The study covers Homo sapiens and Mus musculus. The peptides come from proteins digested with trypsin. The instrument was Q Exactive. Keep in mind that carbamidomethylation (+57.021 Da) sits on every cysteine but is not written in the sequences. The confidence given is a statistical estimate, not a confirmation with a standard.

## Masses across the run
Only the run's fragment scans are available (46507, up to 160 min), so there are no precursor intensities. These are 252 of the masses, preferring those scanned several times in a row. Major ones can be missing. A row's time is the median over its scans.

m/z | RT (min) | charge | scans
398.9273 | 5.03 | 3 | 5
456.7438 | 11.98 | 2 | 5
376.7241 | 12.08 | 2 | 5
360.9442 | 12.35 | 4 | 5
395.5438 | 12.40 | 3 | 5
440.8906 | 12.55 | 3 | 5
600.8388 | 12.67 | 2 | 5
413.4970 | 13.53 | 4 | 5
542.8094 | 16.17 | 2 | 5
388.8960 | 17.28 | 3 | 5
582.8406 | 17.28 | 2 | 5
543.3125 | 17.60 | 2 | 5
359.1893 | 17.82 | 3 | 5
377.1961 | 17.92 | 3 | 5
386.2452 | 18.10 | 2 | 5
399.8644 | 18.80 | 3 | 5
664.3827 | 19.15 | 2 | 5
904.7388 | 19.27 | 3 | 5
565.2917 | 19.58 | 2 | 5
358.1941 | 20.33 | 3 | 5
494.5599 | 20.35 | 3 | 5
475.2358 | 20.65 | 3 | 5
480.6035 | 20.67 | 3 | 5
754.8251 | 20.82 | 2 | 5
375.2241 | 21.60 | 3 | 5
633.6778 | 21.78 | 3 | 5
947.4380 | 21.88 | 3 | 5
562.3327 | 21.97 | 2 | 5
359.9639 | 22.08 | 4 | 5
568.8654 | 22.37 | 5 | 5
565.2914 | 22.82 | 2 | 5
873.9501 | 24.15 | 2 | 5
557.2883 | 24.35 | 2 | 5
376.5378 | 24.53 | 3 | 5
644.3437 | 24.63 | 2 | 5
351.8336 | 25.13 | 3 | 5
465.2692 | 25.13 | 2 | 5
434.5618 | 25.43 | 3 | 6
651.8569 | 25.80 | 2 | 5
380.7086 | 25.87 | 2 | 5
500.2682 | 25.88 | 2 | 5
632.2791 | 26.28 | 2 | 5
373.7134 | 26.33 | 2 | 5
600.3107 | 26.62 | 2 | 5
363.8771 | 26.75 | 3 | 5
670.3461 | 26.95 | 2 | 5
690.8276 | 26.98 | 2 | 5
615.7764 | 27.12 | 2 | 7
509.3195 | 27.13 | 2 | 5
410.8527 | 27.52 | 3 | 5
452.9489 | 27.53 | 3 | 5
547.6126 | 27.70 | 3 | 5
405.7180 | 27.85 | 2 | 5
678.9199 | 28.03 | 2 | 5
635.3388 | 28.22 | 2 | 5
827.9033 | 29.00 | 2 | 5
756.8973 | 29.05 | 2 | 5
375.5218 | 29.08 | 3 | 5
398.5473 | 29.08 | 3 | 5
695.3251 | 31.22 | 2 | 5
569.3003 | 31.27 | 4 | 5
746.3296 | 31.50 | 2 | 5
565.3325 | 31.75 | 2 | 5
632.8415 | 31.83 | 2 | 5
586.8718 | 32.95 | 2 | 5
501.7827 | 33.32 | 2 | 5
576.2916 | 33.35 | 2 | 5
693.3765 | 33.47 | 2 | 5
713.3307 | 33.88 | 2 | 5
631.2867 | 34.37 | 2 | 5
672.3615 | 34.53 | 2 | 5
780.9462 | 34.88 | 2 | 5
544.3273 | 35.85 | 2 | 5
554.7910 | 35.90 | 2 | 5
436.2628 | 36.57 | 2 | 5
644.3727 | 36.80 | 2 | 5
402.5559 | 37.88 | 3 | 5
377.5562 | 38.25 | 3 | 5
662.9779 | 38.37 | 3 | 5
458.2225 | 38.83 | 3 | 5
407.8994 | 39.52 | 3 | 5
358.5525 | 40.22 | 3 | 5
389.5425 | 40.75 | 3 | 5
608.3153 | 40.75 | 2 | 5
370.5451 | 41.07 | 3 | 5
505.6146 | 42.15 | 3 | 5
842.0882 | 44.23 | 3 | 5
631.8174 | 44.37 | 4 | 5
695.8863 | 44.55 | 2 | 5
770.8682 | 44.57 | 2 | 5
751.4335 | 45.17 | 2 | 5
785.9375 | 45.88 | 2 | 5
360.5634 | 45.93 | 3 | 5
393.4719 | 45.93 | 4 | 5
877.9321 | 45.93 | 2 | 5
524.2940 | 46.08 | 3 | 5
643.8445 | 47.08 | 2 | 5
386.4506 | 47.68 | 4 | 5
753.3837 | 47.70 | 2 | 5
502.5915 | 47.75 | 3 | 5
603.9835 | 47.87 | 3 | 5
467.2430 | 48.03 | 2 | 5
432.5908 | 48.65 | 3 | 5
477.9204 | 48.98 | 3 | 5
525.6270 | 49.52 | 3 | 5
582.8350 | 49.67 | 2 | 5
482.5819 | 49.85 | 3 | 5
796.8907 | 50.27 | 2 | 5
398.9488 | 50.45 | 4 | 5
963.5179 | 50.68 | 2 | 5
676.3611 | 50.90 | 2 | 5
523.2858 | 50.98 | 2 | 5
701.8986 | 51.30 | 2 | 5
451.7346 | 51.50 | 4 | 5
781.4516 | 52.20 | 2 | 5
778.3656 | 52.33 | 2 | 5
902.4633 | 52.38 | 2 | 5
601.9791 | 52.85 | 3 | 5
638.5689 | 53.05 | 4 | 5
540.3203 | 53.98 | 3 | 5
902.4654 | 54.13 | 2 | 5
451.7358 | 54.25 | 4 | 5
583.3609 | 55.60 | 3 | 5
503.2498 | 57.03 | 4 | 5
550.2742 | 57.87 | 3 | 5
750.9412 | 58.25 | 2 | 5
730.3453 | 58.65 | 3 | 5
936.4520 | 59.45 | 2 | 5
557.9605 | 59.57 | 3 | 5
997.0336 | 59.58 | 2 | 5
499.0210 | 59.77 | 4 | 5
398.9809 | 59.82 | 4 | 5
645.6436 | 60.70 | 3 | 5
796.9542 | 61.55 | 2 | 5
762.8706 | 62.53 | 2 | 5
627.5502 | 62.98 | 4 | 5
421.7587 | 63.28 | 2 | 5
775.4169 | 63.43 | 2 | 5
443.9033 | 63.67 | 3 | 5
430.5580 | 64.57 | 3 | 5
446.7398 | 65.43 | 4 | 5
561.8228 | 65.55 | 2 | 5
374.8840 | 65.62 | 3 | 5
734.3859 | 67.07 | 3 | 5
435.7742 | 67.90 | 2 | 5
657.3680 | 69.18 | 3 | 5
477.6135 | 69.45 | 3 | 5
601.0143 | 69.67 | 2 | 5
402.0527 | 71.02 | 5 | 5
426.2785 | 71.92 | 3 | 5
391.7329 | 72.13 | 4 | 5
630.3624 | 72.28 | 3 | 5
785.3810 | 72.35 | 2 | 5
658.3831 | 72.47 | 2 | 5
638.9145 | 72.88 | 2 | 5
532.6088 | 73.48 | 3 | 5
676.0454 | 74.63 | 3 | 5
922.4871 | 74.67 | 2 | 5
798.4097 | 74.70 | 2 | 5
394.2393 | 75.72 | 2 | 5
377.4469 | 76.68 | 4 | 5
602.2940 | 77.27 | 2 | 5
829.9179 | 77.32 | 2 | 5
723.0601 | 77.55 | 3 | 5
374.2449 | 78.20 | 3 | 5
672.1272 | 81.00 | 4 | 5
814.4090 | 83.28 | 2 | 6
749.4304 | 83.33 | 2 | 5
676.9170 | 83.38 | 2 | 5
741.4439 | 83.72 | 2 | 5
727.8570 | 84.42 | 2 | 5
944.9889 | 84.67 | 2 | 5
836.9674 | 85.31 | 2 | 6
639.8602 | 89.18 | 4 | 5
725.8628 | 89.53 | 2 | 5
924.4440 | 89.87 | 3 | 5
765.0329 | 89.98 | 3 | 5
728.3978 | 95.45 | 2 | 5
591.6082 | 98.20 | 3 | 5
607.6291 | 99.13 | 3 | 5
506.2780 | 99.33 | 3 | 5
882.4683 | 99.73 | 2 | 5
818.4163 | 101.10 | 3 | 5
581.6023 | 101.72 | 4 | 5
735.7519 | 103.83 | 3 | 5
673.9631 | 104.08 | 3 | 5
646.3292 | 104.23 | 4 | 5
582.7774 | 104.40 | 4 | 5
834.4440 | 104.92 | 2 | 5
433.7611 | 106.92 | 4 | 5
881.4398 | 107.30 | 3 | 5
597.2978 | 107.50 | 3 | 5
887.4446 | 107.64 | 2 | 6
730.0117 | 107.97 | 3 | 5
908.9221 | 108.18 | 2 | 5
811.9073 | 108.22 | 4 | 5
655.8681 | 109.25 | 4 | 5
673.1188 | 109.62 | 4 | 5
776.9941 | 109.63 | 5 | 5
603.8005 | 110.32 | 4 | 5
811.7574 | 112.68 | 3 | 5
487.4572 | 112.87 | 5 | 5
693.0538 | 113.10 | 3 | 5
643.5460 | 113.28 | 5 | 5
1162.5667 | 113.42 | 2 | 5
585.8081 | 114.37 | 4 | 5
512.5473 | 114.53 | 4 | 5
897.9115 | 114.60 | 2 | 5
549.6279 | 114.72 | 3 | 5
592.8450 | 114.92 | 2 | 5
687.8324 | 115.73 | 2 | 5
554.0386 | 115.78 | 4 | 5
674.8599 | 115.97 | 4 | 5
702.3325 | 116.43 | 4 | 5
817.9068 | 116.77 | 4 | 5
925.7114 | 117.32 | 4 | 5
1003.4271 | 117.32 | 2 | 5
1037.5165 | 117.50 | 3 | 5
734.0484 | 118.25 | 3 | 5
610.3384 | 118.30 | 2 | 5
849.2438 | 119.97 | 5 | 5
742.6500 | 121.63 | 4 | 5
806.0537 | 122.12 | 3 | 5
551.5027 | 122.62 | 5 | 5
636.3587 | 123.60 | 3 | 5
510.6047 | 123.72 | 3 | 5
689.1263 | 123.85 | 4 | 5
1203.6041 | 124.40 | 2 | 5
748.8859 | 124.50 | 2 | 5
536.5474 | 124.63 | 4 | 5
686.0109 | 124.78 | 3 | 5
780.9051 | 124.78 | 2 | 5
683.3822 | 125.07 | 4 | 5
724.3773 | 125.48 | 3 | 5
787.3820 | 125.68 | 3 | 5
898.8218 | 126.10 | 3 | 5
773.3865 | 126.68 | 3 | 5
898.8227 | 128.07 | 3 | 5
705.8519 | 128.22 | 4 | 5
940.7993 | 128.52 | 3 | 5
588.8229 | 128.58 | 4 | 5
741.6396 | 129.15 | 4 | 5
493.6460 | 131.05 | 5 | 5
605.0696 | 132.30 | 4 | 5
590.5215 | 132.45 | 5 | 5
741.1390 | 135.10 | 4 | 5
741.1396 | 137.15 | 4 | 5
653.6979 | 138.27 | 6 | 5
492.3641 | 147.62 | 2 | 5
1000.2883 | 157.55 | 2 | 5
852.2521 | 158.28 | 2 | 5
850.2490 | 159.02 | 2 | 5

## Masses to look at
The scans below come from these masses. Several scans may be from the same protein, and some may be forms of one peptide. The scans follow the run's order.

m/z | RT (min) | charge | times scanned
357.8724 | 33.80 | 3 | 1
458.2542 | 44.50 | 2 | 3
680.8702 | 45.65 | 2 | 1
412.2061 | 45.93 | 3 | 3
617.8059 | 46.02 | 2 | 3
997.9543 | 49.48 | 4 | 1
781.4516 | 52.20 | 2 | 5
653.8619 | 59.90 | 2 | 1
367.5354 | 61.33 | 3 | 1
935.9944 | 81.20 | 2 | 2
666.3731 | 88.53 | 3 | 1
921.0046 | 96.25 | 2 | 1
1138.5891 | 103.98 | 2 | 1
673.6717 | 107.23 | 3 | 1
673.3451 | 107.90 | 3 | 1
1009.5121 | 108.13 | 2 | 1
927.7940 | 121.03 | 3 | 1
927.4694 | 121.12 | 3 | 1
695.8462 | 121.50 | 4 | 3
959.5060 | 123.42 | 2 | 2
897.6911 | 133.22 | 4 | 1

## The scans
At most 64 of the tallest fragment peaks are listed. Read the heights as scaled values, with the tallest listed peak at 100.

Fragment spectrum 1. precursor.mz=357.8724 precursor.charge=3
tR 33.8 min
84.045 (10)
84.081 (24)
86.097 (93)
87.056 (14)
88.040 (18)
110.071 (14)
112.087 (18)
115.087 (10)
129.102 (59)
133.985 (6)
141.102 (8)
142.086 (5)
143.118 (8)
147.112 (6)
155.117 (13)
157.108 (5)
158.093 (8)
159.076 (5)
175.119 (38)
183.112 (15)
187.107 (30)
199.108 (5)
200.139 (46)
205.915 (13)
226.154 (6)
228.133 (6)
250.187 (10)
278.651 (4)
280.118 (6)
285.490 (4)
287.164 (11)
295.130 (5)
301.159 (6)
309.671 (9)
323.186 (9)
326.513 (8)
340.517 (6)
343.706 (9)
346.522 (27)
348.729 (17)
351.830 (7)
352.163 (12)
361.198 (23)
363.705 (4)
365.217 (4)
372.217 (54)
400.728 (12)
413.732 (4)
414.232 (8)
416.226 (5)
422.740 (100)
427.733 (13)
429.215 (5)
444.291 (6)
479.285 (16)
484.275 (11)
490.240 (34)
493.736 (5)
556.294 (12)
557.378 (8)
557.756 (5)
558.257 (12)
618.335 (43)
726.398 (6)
Ion assignments: 175.119 [y1 +R], 287.164 [y4^2+ +NQR], 343.706 [y5^2+ +L], 372.217 [y6^2+ +G], 422.740 [y7^2+ +T], 479.285 [y8^2+ +L], 228.133 [b2 +NL], 157.108 [y1-H2O], 158.093 [y1-NH3], 556.294 [y4-NH3], 278.651 [y4-NH3^2+], 726.398 [y6-NH3], 363.705 [y6-NH3^2+], 413.732 [y7-H2O^2+], 414.232 [y7-NH3^2+], 87.056 [a1], 200.139 [a2], 159.076 [int(TG)], 84.045 [immonium Q-NH3], 86.097 [immonium L/I], 112.087 [immonium R-NH3]
Sequence: NLTGLNQRR [almost certain]
Protein: Ubiquinone biosynthesis protein COQ9, mitochondrial (COQ9, O75208)

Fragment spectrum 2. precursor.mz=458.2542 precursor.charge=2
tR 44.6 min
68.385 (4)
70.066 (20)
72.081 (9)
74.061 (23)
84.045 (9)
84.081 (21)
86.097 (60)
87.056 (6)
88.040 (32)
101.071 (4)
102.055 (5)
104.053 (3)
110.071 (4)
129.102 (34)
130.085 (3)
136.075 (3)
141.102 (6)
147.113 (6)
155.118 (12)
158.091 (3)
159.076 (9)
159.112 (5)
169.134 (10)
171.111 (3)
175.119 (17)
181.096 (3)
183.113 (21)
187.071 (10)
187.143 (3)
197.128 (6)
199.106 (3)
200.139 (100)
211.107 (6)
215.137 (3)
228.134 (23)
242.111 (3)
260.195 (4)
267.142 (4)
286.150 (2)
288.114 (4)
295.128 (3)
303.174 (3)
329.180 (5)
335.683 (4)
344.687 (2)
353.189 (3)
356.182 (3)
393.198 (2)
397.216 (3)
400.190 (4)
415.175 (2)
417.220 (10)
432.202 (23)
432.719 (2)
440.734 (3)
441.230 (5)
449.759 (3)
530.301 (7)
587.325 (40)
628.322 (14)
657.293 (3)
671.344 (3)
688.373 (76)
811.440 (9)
Compared with scan 1, this peptide measures about 156.10 Da lighter. Shared peaks include that scan's b2 and y1. Moved by the same mass, divided by the ion's charge: scan 1's y7^2+ to 344.687 (y6^2+ here).
Ion assignments: 175.119 [y1 +R], 303.174 [y2 +Q], 417.220 [y3 +N], 530.301 [y4 +L], 587.325 [y5 +G], 688.373 [y6 +T], 344.687 [y6^2+], 228.134 [b2 +NL], 329.180 [b3 +T], 158.091 [y1-NH3], 286.150 [y2-NH3], 400.190 [y3-NH3], 671.344 [y6-NH3], 335.683 [y6-H2O^2+], 211.107 [b2-NH3], 87.056 [a1], 200.139 [a2], 159.076 [int(TG)], 171.111 [int(GL)], 187.143 [int(LT-CO)], 197.128 [int(LT-H2O)], 215.137 [int(LT)], 74.061 [immonium T], 84.045 [immonium Q-NH3], 86.097 [immonium L/I], 101.071 [immonium Q]
Sequence: NLTGLNQR [almost certain]
Protein: Ubiquinone biosynthesis protein COQ9, mitochondrial (COQ9, O75208)

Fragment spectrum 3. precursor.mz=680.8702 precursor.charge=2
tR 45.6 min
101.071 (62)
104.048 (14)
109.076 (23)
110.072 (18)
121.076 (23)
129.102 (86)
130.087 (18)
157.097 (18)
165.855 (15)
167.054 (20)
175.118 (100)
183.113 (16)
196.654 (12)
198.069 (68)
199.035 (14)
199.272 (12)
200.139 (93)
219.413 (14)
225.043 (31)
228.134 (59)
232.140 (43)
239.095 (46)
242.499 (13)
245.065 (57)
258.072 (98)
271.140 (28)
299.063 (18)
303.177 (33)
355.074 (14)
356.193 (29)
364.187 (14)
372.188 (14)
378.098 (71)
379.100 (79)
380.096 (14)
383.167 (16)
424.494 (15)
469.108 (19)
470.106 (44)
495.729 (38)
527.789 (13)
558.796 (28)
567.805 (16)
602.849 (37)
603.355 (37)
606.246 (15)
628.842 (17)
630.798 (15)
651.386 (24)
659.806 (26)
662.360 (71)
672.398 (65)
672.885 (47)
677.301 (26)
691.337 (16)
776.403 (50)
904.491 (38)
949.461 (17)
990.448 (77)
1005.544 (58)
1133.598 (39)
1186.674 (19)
Ion assignments: 175.118 [y1 +R], 662.360 [y5], 776.403 [y6 +N], 904.491 [y7 +K], 1005.544 [y8 +T], 1133.598 [y9 +Q], 228.134 [b2 +NL], 356.193 [b3 +Q], 558.796 [y9-NH3^2+], 200.139 [a2], 101.071 [immonium Q]
Sequence: NLQTKNPNYIR [almost certain]
Protein: Unconventional myosin-Ib (MYO1B, O43795)

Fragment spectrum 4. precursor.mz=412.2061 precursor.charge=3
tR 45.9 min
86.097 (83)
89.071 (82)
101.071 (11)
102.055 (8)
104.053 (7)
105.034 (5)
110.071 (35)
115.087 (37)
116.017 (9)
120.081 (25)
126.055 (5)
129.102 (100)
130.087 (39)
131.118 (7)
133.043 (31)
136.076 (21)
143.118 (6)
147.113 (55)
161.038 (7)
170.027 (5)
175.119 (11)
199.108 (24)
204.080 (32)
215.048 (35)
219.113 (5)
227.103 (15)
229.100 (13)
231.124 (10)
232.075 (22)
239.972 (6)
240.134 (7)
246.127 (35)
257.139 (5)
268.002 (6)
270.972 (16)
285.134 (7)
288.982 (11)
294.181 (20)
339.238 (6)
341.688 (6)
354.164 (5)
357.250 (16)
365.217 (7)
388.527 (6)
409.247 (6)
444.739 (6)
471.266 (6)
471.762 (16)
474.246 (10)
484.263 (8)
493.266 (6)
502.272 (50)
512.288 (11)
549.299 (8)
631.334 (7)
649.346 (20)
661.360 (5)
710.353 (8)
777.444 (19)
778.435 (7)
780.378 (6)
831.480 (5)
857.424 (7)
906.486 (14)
Ion assignments: 147.113 [y1 +K], 294.181 [y2 +F], 365.217 [y3 +A], 512.288 [y4 +F], 649.346 [y5 +H], 777.444 [y6 +K], 906.486 [y7 +E], 502.272 [y8^2+ +P], 388.527 [y9^3+ +C], 232.075 [b2 +AC], 129.102 [y1-H2O], 130.087 [y1-NH3], 444.739 [y7-H2O^2+], 493.266 [y8-H2O^2+], 204.080 [a2], 102.055 [immonium E], 110.071 [immonium H], 120.081 [immonium F], 133.043 [immonium C(cam)]
Sequence: ACPEKHFAFK [almost certain]
Protein: Protein FAM3C (FAM3C, Q92520)

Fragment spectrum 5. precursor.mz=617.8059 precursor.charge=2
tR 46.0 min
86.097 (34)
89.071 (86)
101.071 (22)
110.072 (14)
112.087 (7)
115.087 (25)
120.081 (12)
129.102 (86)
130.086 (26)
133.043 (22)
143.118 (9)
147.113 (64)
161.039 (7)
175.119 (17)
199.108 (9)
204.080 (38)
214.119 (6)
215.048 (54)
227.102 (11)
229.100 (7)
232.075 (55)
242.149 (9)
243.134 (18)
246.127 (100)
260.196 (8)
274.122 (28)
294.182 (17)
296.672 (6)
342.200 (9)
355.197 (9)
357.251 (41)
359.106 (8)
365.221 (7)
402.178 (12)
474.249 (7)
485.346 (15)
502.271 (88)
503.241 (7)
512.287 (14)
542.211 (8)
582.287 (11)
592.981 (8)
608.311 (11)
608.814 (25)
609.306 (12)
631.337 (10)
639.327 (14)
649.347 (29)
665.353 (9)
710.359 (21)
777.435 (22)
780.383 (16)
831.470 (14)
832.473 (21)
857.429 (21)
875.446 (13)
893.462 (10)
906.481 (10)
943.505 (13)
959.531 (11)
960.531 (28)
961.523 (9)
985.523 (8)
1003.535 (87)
Same neutral mass as scan 4, at another charge and at about the same time. Shared peaks include that scan's y1, y2, y3, y4, y5, y6, y7 and y8^2+.
Ion assignments: 147.113 [y1 +K], 294.182 [y2 +F], 365.221 [y3 +A], 512.287 [y4 +F], 649.347 [y5 +H], 777.435 [y6 +K], 906.481 [y7 +E], 1003.535 [y8 +P], 502.271 [y8^2+], 582.287 [y9^2+ +C], 232.075 [b2 +AC], 129.102 [y1-H2O], 130.086 [y1-NH3], 985.523 [y8-H2O], 204.080 [a2], 355.197 [int(PEK)], 503.241 [int(HFAF)], 639.327 [int(PEKHF)], 710.359 [int(PEKHFA)], 110.072 [immonium H], 120.081 [immonium F], 133.043 [immonium C(cam)]
Sequence: ACPEKHFAFK [almost certain]
Protein: Protein FAM3C (FAM3C, Q92520)

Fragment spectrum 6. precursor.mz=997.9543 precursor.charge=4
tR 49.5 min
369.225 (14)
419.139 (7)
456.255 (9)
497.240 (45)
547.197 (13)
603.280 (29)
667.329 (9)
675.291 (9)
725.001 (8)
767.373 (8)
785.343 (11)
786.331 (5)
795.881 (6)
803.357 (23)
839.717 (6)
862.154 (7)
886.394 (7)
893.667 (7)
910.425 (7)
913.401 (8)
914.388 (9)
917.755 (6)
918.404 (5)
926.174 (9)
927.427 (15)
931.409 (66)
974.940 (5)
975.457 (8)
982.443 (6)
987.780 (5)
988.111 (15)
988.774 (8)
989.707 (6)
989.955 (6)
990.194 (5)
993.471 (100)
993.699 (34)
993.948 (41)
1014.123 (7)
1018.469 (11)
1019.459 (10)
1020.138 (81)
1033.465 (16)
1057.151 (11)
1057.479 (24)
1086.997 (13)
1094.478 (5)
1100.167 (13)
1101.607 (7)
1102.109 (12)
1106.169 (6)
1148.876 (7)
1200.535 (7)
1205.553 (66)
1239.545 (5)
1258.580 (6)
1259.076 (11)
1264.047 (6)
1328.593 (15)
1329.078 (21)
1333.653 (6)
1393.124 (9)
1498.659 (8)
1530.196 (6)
Ion assignments: 369.225 [y3 +PPR], 456.255 [y4 +S], 767.373 [y7 +SSH], 993.471 [y9 +PE], 497.240 [y9^2+], 1205.553 [y11 +PD], 603.280 [y11^2+], 1333.653 [y12 +K], 667.329 [y12^2+], 795.881 [y15^2+ +GAE], 910.425 [y17^2+ +TQ], 974.940 [y18^2+ +E], 1018.469 [y19^2+ +S], 1086.997 [y20^2+ +H], 725.001 [y20^3+], 1258.580 [y23^2+ +SQQ], 987.780 [y27^3+], 1020.138 [y28^3+ +P], 419.139 [b4], 547.197 [b5 +Q], 675.291 [b6 +K], 803.357 [b7 +Q], 931.409 [b8 +Q], 1239.545 [b11 +PPN], 1264.047 [b23^2+], 1328.593 [b24^2+ +E], 1498.659 [b27^2+ +KPD], 975.457 [y9-H2O], 785.343 [b7-H2O], 786.331 [b7-NH3], 913.401 [b8-H2O], 914.388 [b8-NH3], 993.699 [p-NH3^4+], 988.111 [y27^3+ M+1], 993.948 [p-NH3^4+ M+1], 1259.076 [y23^2+ M+1]
Sequence: SSDEQKQQPPNSFSQQHSETQGAEKPDPESSHSPPR [almost certain]
Protein: Ubiquinone biosynthesis protein COQ9, mitochondrial (COQ9, O75208)

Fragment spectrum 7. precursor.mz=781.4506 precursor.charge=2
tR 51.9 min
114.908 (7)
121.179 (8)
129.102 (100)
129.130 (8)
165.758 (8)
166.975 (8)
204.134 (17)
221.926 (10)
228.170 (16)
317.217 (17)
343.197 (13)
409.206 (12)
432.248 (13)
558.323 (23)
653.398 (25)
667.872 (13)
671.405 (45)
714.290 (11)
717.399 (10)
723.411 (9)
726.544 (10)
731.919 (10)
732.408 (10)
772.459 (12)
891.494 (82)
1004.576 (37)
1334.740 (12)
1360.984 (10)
Ion assignments: 204.134 [y2 +GK], 317.217 [y3 +L], 432.248 [y4 +D], 723.411 [y6 +YK], 891.494 [y8 +PA], 1004.576 [y9 +L], 1334.740 [y12 +DSK], 667.872 [y12^2+], 731.919 [y13^2+ +K], 228.170 [b2 +VK], 343.197 [b3 +D], 558.323 [b5 +SK], 671.405 [b6 +L], 129.102 [y1-H2O], 653.398 [b6-H2O], 772.459 [p-H2O^2+]
Sequence: VKDSKLPAYKDLGK [almost certain]
Protein: Large ribosomal subunit protein uL3m (MRPL3, P09001)

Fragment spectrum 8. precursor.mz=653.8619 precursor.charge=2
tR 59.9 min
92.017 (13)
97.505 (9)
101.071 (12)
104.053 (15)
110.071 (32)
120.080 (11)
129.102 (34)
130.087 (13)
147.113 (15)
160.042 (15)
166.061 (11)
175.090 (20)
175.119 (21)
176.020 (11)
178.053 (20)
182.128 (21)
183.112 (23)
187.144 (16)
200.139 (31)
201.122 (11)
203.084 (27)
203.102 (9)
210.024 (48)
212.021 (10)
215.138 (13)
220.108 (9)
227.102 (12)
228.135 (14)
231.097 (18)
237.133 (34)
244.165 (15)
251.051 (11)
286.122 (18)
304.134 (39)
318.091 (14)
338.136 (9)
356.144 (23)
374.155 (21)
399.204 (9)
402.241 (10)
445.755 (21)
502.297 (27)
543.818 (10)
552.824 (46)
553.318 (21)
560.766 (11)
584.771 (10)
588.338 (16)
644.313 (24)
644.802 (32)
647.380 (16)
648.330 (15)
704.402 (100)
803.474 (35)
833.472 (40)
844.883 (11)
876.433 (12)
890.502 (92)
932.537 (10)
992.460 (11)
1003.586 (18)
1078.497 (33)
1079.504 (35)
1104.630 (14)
Ion assignments: 175.119 [y1 +R], 647.380 [y6], 704.402 [y7 +G], 803.474 [y8 +V], 402.241 [y8^2+], 890.502 [y9 +S], 445.755 [y9^2+], 1003.586 [y10 +L], 502.297 [y10^2+], 1104.630 [y11 +T], 552.824 [y11^2+], 588.338 [y12^2+ +A], 203.084 [b2 +MA], 304.134 [b3 +T], 543.818 [y11-H2O^2+], 286.122 [b3-H2O], 399.204 [b4-H2O], 175.090 [a2], 183.112 [int(LS-H2O)], 187.144 [int(TL-CO)], 201.122 [int(LS)], 215.138 [int(TL)], 104.053 [immonium M]
Sequence: MATLSVGGKTVSR [almost certain]
Protein: Large ribosomal subunit protein uL3m (MRPL3, P09001)

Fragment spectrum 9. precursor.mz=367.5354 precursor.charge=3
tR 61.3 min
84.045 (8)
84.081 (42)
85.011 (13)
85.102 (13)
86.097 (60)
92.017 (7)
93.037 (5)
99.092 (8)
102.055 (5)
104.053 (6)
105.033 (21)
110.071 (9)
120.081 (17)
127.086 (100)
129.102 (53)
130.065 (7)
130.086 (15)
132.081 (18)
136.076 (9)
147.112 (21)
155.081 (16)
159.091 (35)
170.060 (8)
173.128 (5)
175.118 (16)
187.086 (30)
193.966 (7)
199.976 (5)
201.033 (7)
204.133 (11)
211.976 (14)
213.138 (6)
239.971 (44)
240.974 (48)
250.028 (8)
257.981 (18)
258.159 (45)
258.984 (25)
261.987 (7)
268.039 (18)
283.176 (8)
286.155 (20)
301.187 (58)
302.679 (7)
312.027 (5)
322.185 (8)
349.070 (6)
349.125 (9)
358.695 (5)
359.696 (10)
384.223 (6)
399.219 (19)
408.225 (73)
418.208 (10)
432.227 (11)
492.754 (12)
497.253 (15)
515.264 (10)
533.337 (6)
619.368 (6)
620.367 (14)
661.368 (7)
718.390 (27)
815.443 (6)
Ion assignments: 147.112 [y1 +K], 204.133 [y2 +G], 301.187 [y3 +P], 432.227 [y4 +M], 661.368 [y6 +TK], 718.390 [y7 +G], 359.696 [y7^2+], 815.443 [y8 +P], 408.225 [y8^2+], 286.155 [b2 +VW], 129.102 [y1-H2O], 130.086 [y1-NH3], 283.176 [y3-H2O], 322.185 [y6-H2O^2+], 399.219 [y8-H2O^2+], 492.754 [y9-NH3^2+], 258.159 [a2], 384.223 [int(PGTK)], 418.208 [int(GTKM)], 515.264 [int(PGTKM)], 84.081 [immonium K-NH3], 104.053 [immonium M], 159.091 [immonium W]
Sequence: VWPGTKMPGK [almost certain]
Protein: Large ribosomal subunit protein uL3m (MRPL3, P09001)

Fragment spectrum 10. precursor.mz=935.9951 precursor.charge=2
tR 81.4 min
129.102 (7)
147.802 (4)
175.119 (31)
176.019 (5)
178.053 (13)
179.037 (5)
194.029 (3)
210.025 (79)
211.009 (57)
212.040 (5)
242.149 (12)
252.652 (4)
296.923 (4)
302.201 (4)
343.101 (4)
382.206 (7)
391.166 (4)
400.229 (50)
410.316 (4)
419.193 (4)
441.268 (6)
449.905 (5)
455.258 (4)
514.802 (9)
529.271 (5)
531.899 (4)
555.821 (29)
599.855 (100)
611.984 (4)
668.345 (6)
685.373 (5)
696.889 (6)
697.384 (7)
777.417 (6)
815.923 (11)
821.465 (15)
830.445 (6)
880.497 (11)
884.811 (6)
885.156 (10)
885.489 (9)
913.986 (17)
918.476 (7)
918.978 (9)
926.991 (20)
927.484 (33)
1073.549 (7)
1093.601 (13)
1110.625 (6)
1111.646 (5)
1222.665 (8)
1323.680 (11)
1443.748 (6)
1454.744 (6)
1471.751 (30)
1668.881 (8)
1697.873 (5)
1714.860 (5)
Ion assignments: 175.119 [y1 +R], 400.229 [y3 +PQ], 529.271 [y4 +E], 685.373 [y5 +R], 1110.625 [y10], 555.821 [y10^2+], 242.149 [b2 +LQ], 1471.751 [b14], 668.345 [y5-NH3], 880.497 [y7-NH3], 1093.601 [y10-NH3], 382.206 [b4-H2O], 926.991 [p-H2O^2+], 927.484 [p-NH3^2+], 391.166 [int(SAMT)]
Sequence: LQSAMTEGGVVLREPQR [highly likely]
Protein: Large ribosomal subunit protein uL18m (MRPL18, Q9H0U6)

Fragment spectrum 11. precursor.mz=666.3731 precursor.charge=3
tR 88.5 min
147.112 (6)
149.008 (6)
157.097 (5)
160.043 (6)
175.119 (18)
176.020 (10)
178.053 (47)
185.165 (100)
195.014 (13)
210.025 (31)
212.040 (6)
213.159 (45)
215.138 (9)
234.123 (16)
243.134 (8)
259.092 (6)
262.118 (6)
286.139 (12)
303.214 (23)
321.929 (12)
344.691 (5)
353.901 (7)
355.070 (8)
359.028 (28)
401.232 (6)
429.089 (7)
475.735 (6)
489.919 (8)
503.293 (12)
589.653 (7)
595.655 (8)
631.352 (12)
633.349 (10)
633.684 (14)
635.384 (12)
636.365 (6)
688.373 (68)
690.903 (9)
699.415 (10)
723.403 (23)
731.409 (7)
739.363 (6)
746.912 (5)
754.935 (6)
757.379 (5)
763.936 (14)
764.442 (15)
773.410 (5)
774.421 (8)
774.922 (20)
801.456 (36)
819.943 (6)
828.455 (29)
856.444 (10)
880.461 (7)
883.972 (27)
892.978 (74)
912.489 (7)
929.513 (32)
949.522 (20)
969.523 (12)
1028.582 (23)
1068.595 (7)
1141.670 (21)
Ion assignments: 175.119 [y1 +R], 303.214 [y2 +K], 503.293 [y4 +AE], 631.352 [y5 +Q], 688.373 [y6 +G], 344.691 [y6^2+], 801.456 [y7 +L], 401.232 [y7^2+], 929.513 [y8 +Q], 1028.582 [y9 +V], 1141.670 [y10 +L], 635.384 [y11^2+ +K], 699.415 [y12^2+ +Q], 763.936 [y13^2+ +E], 828.455 [y14^2+ +E], 892.978 [y15^2+ +E], 595.655 [y15^3+], 949.522 [y16^2+ +L], 633.349 [y16^3+], 213.159 [b2 +VL], 856.444 [b7], 969.523 [b8 +L], 1068.595 [b9 +V], 912.489 [y8-NH3], 690.903 [y12-NH3^2+], 754.935 [y13-H2O^2+], 819.943 [y14-NH3^2+], 883.972 [y15-H2O^2+], 774.421 [b14-H2O^2+], 774.922 [b14-NH3^2+], 185.165 [a2], 215.138 [int(LE-CO)], 243.134 [int(LE)], 259.092 [int(EE)], 633.684 [y16^3+ M+1], 764.442 [y13^2+ M+1]
Sequence: VLEEEQKLVQLGQAEKR [almost certain]
Protein: Ubiquinone biosynthesis protein COQ9, mitochondrial (COQ9, O75208)

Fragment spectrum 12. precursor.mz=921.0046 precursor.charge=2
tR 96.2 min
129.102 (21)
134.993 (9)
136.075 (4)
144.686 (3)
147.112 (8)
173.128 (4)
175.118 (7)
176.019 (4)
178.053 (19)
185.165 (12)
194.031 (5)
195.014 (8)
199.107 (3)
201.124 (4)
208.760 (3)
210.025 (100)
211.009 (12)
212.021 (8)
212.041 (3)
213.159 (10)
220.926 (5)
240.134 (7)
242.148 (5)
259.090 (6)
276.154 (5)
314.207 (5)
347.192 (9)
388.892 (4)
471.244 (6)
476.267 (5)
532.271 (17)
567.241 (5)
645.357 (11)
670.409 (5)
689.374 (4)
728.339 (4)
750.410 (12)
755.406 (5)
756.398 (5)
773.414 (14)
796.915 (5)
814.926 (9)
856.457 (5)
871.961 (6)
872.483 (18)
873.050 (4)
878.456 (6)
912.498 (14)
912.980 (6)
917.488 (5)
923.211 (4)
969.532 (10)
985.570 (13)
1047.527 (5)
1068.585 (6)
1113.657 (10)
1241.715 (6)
Compared with scan 11, this peptide measures about 156.10 Da lighter. Recurring here: that scan's b2, b8 and b9. Moved by the same mass: that scan's y2 to 147.112 (y1 here), y4 to 347.192 (y3 here), y6 to 532.271 (y5 here), y7 to 645.357 (y6 here), y8 to 773.414 (y7 here).
Ion assignments: 147.112 [y1 +K], 276.154 [y2 +E], 347.192 [y3 +A], 532.271 [y5 +GQ], 645.357 [y6 +L], 773.414 [y7 +Q], 872.483 [y8 +V], 985.570 [y9 +L], 1113.657 [y10 +K], 1241.715 [y11 +Q], 750.410 [y13^2+ +EE], 814.926 [y14^2+ +E], 213.159 [b2 +VL], 471.244 [b4 +EE], 728.339 [b6 +EQ], 969.532 [b8 +KL], 1068.585 [b9 +V], 129.102 [y1-H2O], 755.406 [y7-H2O], 756.398 [y7-NH3], 476.267 [b8-H2O^2+], 185.165 [a2], 314.207 [a3], 912.498 [p-NH3^2+], 242.148 [int(QL)], 259.090 [int(EE)]
Sequence: VLEEEQKLVQLGQAEK [almost certain]
Protein: Ubiquinone biosynthesis protein COQ9, mitochondrial (COQ9, O75208)

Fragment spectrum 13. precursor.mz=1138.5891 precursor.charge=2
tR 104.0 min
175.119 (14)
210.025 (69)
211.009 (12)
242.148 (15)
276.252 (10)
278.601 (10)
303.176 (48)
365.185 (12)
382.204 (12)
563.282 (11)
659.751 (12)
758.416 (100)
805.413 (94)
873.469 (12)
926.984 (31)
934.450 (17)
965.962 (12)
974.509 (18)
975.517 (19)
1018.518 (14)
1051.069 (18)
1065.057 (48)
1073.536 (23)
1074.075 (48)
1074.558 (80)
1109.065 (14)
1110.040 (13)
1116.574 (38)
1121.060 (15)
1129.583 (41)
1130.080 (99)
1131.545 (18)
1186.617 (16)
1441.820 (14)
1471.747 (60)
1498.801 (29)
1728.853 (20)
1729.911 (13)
Compared with scan 10, the neutral mass is about 405.19 Da heavier. Recurring here: scan 10's b2 and b14. Shifted by that mass, divided by the ion's charge: scan 10's y3 to 805.413 (y6 here), y4 to 934.450 (y7 here), y10^2+ to 758.416 (y13^2+ here).
Ion assignments: 805.413 [y6], 934.450 [y7 +E], 758.416 [y13^2+], 873.469 [y15^2+ +TE], 974.509 [y17^2+ +AM], 242.148 [b2 +LQ], 1073.536 [b11], 1186.617 [b12 +L], 1471.747 [b14 +RE], 926.984 [b17^2+ +PQR], 1065.057 [b19^2+ +IY], 563.282 [y4-NH3], 1498.801 [y13-NH3], 382.204 [b4-H2O], 1129.583 [p-H2O^2+], 1130.080 [p-NH3^2+]
Sequence: LQSAMTEGGVVLREPQRIYE [almost certain]
Protein: Large ribosomal subunit protein uL18m (MRPL18, Q9H0U6)

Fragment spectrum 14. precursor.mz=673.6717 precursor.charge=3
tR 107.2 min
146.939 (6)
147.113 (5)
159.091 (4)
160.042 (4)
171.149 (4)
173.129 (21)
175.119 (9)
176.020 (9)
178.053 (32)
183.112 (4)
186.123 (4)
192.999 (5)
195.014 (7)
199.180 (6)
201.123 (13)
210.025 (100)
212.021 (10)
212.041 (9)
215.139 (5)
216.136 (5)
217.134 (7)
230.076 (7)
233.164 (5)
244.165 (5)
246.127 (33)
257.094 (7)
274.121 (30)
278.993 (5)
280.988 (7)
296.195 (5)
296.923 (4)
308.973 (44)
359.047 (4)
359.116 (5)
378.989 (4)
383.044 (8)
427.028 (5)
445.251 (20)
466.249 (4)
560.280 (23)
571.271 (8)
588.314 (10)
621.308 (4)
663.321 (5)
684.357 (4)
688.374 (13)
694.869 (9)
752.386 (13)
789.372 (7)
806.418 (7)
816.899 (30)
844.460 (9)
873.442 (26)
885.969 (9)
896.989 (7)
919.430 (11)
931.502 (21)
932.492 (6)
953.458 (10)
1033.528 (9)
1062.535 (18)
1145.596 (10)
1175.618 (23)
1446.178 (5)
Ion assignments: 175.119 [y1 +R], 445.251 [y4 +NVG], 560.280 [y5 +N[Deamidated]], 688.374 [y6 +K], 844.460 [y8 +GV], 931.502 [y9 +S], 466.249 [y9^2+], 1062.535 [y10 +M], 1175.618 [y11 +L], 588.314 [y11^2+], 694.869 [y13^2+ +NV], 752.386 [y14^2+ +D], 816.899 [y15^2+ +E], 873.442 [y16^2+ +L], 953.458 [y17^2+ +C], 274.121 [b2 +IC], 246.127 [a2]
Sequence: ICLEDNVLMSGVKN[Deamidated]NVGR [almost certain]
Protein: Protein FAM3C (FAM3C, Q92520)

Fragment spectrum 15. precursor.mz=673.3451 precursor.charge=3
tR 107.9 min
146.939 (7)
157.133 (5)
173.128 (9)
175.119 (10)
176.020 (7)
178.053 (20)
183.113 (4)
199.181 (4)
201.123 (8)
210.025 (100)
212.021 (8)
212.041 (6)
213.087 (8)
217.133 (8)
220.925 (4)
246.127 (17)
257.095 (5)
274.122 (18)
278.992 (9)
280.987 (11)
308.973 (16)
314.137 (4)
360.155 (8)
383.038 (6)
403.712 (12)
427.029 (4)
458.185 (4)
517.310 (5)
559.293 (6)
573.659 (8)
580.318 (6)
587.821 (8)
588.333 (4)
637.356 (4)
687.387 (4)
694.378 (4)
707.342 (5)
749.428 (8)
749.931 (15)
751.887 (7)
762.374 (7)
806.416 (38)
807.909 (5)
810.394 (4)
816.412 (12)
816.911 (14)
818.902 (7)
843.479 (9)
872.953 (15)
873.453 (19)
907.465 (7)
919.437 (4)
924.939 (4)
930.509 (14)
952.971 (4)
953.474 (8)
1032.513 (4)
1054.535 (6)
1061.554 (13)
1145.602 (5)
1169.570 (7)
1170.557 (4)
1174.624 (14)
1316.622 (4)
Relative to scan 14, the neutral mass is about 0.98 Da lighter. Recurring here: that scan's b2 and y1. Shifted by that mass: scan 14's y5 to 559.293, y6 to 687.387, y8 to 843.479, y9 to 930.509, y10 to 1061.554.
Ion assignments: 175.119 [y1 +R], 559.293 [y5], 687.387 [y6 +K], 843.479 [y8 +GV], 930.509 [y9 +S], 1061.554 [y10 +M], 1174.624 [y11 +L], 587.821 [y11^2+], 637.356 [y12^2+ +V], 694.378 [y13^2+ +N], 751.887 [y14^2+ +D], 816.412 [y15^2+ +E], 872.953 [y16^2+ +L], 952.971 [y17^2+ +C], 274.122 [b2 +IC], 246.127 [a2], 458.185 [int(EDNV)], 816.911 [y15^2+ M+1], 873.453 [y16^2+ M+1], 953.474 [y17^2+ M+1]
Sequence: ICLEDNVLMSGVKNNVGR [almost certain]
Protein: Protein FAM3C (FAM3C, Q92520)

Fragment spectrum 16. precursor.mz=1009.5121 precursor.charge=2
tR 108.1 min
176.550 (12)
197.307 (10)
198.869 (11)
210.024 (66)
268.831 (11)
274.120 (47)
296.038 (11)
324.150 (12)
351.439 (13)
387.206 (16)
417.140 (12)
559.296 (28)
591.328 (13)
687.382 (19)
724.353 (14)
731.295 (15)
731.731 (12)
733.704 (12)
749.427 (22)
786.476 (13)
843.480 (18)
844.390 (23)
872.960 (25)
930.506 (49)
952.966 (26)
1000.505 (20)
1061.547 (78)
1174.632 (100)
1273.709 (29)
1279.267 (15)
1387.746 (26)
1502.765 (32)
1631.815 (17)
Same neutral mass as scan 15, at another charge and at about the same time. Recurring here: scan 15's y5, y6, y8, y9, y10, y11, y16^2+ and y17^2+.
Ion assignments: 559.296 [y5], 687.382 [y6 +K], 843.480 [y8 +GV], 930.506 [y9 +S], 1061.547 [y10 +M], 1174.632 [y11 +L], 1273.709 [y12 +V], 1387.746 [y13 +N], 1502.765 [y14 +D], 1631.815 [y15 +E], 872.960 [y16^2+ +L], 952.966 [y17^2+ +C], 274.120 [b2 +IC], 387.206 [b3 +L], 844.390 [b7], 1000.505 [p-H2O^2+]
Sequence: ICLEDNVLMSGVKNNVGR [almost certain]
Protein: Protein FAM3C (FAM3C, Q92520)

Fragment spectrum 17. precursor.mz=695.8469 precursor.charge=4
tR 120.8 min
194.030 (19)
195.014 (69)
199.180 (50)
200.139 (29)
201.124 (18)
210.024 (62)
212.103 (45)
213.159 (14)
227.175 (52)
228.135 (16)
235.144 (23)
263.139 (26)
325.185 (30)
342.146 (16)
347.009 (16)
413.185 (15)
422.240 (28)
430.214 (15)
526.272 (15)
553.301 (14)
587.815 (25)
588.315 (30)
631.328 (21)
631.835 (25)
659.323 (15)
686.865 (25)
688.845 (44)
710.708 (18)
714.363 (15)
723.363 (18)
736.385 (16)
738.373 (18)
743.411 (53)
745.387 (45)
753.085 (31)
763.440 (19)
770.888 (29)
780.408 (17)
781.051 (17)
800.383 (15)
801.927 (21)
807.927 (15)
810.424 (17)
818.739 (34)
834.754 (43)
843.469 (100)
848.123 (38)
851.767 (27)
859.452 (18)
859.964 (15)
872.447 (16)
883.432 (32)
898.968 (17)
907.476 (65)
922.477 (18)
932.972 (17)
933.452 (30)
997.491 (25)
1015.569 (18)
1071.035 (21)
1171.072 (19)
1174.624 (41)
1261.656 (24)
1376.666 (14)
Ion assignments: 843.469 [y7], 422.240 [y7^2+], 1174.624 [y10 +PSF], 587.815 [y10^2+], 1261.656 [y11 +S], 631.328 [y11^2+], 688.845 [y12^2+ +D], 745.387 [y13^2+ +L], 801.927 [y14^2+ +L], 907.476 [y16^2+ +PN], 228.135 [b2 +QV], 430.214 [b4 +MA], 736.385 [y13-H2O^2+], 898.968 [y16-NH3^2+], 342.146 [b3-NH3], 413.185 [b4-NH3], 526.272 [b5-NH3], 200.139 [a2], 325.185 [int(PNL)], 553.301 [int(PNLLD)], 588.315 [y10^2+ M+1], 631.835 [y11^2+ M+1]
Sequence: QVMALCTYPNLLDSPSFPEDAKKR [highly likely]
Protein: Alanine aminotransferase 2 (GPT2, Q8TD30)

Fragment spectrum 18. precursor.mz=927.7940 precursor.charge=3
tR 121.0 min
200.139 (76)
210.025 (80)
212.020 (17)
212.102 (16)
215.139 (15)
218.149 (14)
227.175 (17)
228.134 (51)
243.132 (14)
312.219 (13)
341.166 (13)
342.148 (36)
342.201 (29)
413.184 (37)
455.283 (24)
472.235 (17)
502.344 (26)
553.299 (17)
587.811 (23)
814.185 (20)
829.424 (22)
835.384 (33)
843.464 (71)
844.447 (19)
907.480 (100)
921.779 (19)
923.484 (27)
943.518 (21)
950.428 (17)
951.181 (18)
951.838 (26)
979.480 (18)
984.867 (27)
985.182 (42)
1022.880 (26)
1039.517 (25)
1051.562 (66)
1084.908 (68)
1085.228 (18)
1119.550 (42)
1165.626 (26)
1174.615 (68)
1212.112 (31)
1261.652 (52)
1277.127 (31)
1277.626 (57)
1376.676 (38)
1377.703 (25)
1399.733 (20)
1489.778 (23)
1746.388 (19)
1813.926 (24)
Ion assignments: 502.344 [y4], 843.464 [y7 +PED], 1174.615 [y10 +PSF], 587.811 [y10^2+], 1261.652 [y11 +S], 1376.676 [y12 +D], 1489.778 [y13 +L], 1813.926 [y16 +PNL], 907.480 [y16^2+], 1039.517 [y18^2+ +TY], 1119.550 [y19^2+ +C], 1277.127 [y22^2+ +MAL], 228.134 [b2 +QV], 341.166 [b3-H2O], 342.148 [b3-NH3], 413.184 [b4-NH3], 200.139 [a2], 921.779 [p-NH3^3+], 212.102 [int(PN)], 227.175 [int(LL)], 342.201 [int(LLD)], 553.299 [int(PNLLD)], 1277.626 [y22^2+ M+1]
Sequence: QVMALCTYPNLLDSPSFPEDAKKR at M+1 [more likely than not]; or Q[Deamidated]VMALCTYPNLLDSPSFPEDAKKR [less likely]
Protein: Alanine aminotransferase 2 (GPT2, Q8TD30)

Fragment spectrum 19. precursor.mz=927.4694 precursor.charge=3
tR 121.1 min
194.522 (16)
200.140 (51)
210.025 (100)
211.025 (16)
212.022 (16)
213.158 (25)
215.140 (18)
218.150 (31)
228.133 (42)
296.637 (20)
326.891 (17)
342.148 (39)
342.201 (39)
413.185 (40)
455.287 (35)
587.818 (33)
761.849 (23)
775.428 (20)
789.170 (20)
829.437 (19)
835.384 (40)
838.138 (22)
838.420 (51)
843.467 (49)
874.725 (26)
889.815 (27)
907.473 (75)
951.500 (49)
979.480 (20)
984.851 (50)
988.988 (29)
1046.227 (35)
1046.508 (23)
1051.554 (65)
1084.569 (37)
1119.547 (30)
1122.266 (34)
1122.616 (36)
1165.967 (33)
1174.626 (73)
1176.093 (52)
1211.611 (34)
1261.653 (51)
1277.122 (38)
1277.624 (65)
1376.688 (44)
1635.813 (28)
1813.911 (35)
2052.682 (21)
The same neutral mass as scan 17, at another charge and at about the same time. Shared peaks include scan 17's b2, y7, y10, y10^2+, y11 and y16^2+.
Ion assignments: 843.467 [y7], 1174.626 [y10 +PSF], 587.818 [y10^2+], 1261.653 [y11 +S], 1376.688 [y12 +D], 1813.911 [y16], 907.473 [y16^2+], 988.988 [y17^2+ +Y], 1119.547 [y19^2+ +CT], 1176.093 [y20^2+ +L], 1211.611 [y21^2+ +A], 1277.122 [y22^2+ +M], 228.133 [b2 +QV], 342.148 [b3-NH3], 413.185 [b4-NH3], 200.140 [a2], 342.201 [int(LLD)], 1277.624 [y22^2+ M+1]
Sequence: QVMALCTYPNLLDSPSFPEDAKKR [highly likely]
Protein: Alanine aminotransferase 2 (GPT2, Q8TD30)

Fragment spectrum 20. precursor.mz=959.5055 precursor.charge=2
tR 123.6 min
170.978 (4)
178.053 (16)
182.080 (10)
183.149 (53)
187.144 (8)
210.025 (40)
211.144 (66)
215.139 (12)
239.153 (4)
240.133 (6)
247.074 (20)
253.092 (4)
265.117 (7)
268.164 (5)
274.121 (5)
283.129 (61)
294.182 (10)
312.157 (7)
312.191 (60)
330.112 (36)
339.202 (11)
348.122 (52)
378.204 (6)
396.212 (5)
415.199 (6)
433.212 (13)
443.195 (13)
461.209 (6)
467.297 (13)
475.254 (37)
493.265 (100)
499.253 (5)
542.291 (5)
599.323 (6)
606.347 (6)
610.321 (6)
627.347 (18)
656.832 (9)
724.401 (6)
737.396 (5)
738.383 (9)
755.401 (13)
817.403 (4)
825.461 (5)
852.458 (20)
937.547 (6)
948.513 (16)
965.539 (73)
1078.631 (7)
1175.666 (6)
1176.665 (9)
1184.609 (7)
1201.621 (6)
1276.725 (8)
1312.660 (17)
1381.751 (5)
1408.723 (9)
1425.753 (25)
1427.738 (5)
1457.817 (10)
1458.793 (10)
Ion assignments: 182.080 [y1 +Y], 283.129 [y2 +T], 396.212 [y3 +L], 493.265 [y4 +P], 606.347 [y5 +I], 1457.817 [y12], 247.074 [b2 +MD], 348.122 [b3 +T], 461.209 [b4 +L], 1184.609 [b10], 1312.660 [b11 +Q], 656.832 [b11^2+], 1425.753 [b12 +I], 265.117 [y2-H2O], 378.204 [y3-H2O], 475.254 [y4-H2O], 330.112 [b3-H2O], 443.195 [b4-H2O], 1408.723 [b12-NH3], 433.212 [a4], 183.149 [int(LP-CO)], 187.144 [int(TL-CO)], 211.144 [int(LP)], 215.139 [int(TL)], 294.182 [int(TLP-H2O)], 312.191 [int(TLP)], 339.202 [int(PIQ)], 467.297 [int(PIQK)], 499.253 [int(QEQI)], 724.401 [int(PIQKQE)]
Sequence: MDTLPIQKQEQIPLTY [almost certain]
Protein: Metalloendopeptidase OMA1, mitochondrial (OMA1, Q96E52)

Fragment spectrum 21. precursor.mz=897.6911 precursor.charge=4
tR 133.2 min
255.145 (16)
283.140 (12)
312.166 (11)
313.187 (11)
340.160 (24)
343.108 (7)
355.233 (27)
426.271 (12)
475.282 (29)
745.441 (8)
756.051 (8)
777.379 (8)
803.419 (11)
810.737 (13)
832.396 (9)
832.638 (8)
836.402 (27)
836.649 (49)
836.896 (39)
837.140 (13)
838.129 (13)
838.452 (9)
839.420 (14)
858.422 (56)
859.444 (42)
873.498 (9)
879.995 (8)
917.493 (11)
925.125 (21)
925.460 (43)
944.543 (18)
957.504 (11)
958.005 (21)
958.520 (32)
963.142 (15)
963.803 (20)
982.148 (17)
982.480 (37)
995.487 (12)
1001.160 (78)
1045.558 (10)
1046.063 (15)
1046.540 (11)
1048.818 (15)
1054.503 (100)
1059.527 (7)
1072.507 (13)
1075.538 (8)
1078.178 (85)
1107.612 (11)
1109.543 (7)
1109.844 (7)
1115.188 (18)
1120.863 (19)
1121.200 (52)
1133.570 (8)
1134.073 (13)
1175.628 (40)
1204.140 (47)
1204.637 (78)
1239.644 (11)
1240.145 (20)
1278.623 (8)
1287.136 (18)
Ion assignments: 475.282 [y8^2+], 1133.570 [y20^2+], 756.051 [y20^3+], 839.420 [y22^3+ +SY], 1287.136 [y23^2+ +G], 858.422 [y23^3+], 925.125 [y25^3+ +SL], 982.480 [y27^3+ +GN[Deamidated]], 1121.200 [y31^3+], 355.233 [b3 +ILQ], 426.271 [b4 +A], 1072.507 [b11], 1175.628 [y10-H2O], 803.419 [y13-NH3^2+], 1278.623 [y23-NH3^2+], 1054.503 [b11-H2O], 313.187 [int(LQA)], 925.460 [y25^3+ M+1], 1134.073 [y20^2+ M+1]
Sequence: ILQACGGN[Deamidated]SLGSYSASQGVNCIREDVAAYITRR [less likely]; or ILQACGGNSLGSYSASQGVNCIREDVAAYITRR at M+1 [less likely]
Protein: Alanine aminotransferase 2 (GPT2, Q8TD30), if the peptide is right

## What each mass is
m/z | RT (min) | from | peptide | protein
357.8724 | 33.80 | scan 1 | NLTGLNQRR | COQ9
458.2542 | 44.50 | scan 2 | NLTGLNQR | COQ9
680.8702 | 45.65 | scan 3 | NLQTKNPNYIR | MYO1B
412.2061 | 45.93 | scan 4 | ACPEKHFAFK | FAM3C
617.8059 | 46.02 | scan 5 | ACPEKHFAFK | FAM3C
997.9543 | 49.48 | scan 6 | SSDEQKQQPPNSFSQQHSETQGAEKPDPESSHSPPR | COQ9
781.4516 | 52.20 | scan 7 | VKDSKLPAYKDLGK | MRPL3
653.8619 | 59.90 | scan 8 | MATLSVGGKTVSR | MRPL3
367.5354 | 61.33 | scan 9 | VWPGTKMPGK | MRPL3
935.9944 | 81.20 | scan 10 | LQSAMTEGGVVLREPQR | MRPL18
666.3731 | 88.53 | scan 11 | VLEEEQKLVQLGQAEKR | COQ9
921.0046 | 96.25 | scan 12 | VLEEEQKLVQLGQAEK | COQ9
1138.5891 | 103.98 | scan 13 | LQSAMTEGGVVLREPQRIYE | MRPL18
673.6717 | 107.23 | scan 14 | ICLEDNVLMSGVKN[Deamidated]NVGR | FAM3C
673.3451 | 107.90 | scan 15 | ICLEDNVLMSGVKNNVGR | FAM3C
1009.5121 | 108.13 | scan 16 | ICLEDNVLMSGVKNNVGR | FAM3C
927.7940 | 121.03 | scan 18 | QVMALCTYPNLLDSPSFPEDAKKR at M+1 (uncertain) | GPT2
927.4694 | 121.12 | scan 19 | QVMALCTYPNLLDSPSFPEDAKKR | GPT2
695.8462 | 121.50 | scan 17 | QVMALCTYPNLLDSPSFPEDAKKR | GPT2
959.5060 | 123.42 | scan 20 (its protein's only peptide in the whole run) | MDTLPIQKQEQIPLTY | OMA1 (rests on one peptide)
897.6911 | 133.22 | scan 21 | ILQACGGN[Deamidated]SLGSYSASQGVNCIREDVAAYITRR (only a guess) | GPT2, if the peptide is right

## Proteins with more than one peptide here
- Scans 1, 2, 6, 11 and 12: 5 peptides of Ubiquinone biosynthesis protein COQ9, mitochondrial (COQ9, O75208). These scans cover residues 46-81, 160-176 and 310-318 of its 318 residues.
- Scans 4, 5, 14, 15 and 16: 2 peptides of Protein FAM3C (FAM3C, Q92520). These scans cover residues 63-72 and 85-102 of its 227 residues.
- Scans 7, 8 and 9: 3 peptides of Large ribosomal subunit protein uL3m (MRPL3, P09001). These scans cover residues 142-154, 251-260 and 299-312 of its 348 residues.
- Scans 10 and 13: 2 peptides of Large ribosomal subunit protein uL18m (MRPL18, Q9H0U6). These scans cover residues 161-180 of its 180 residues.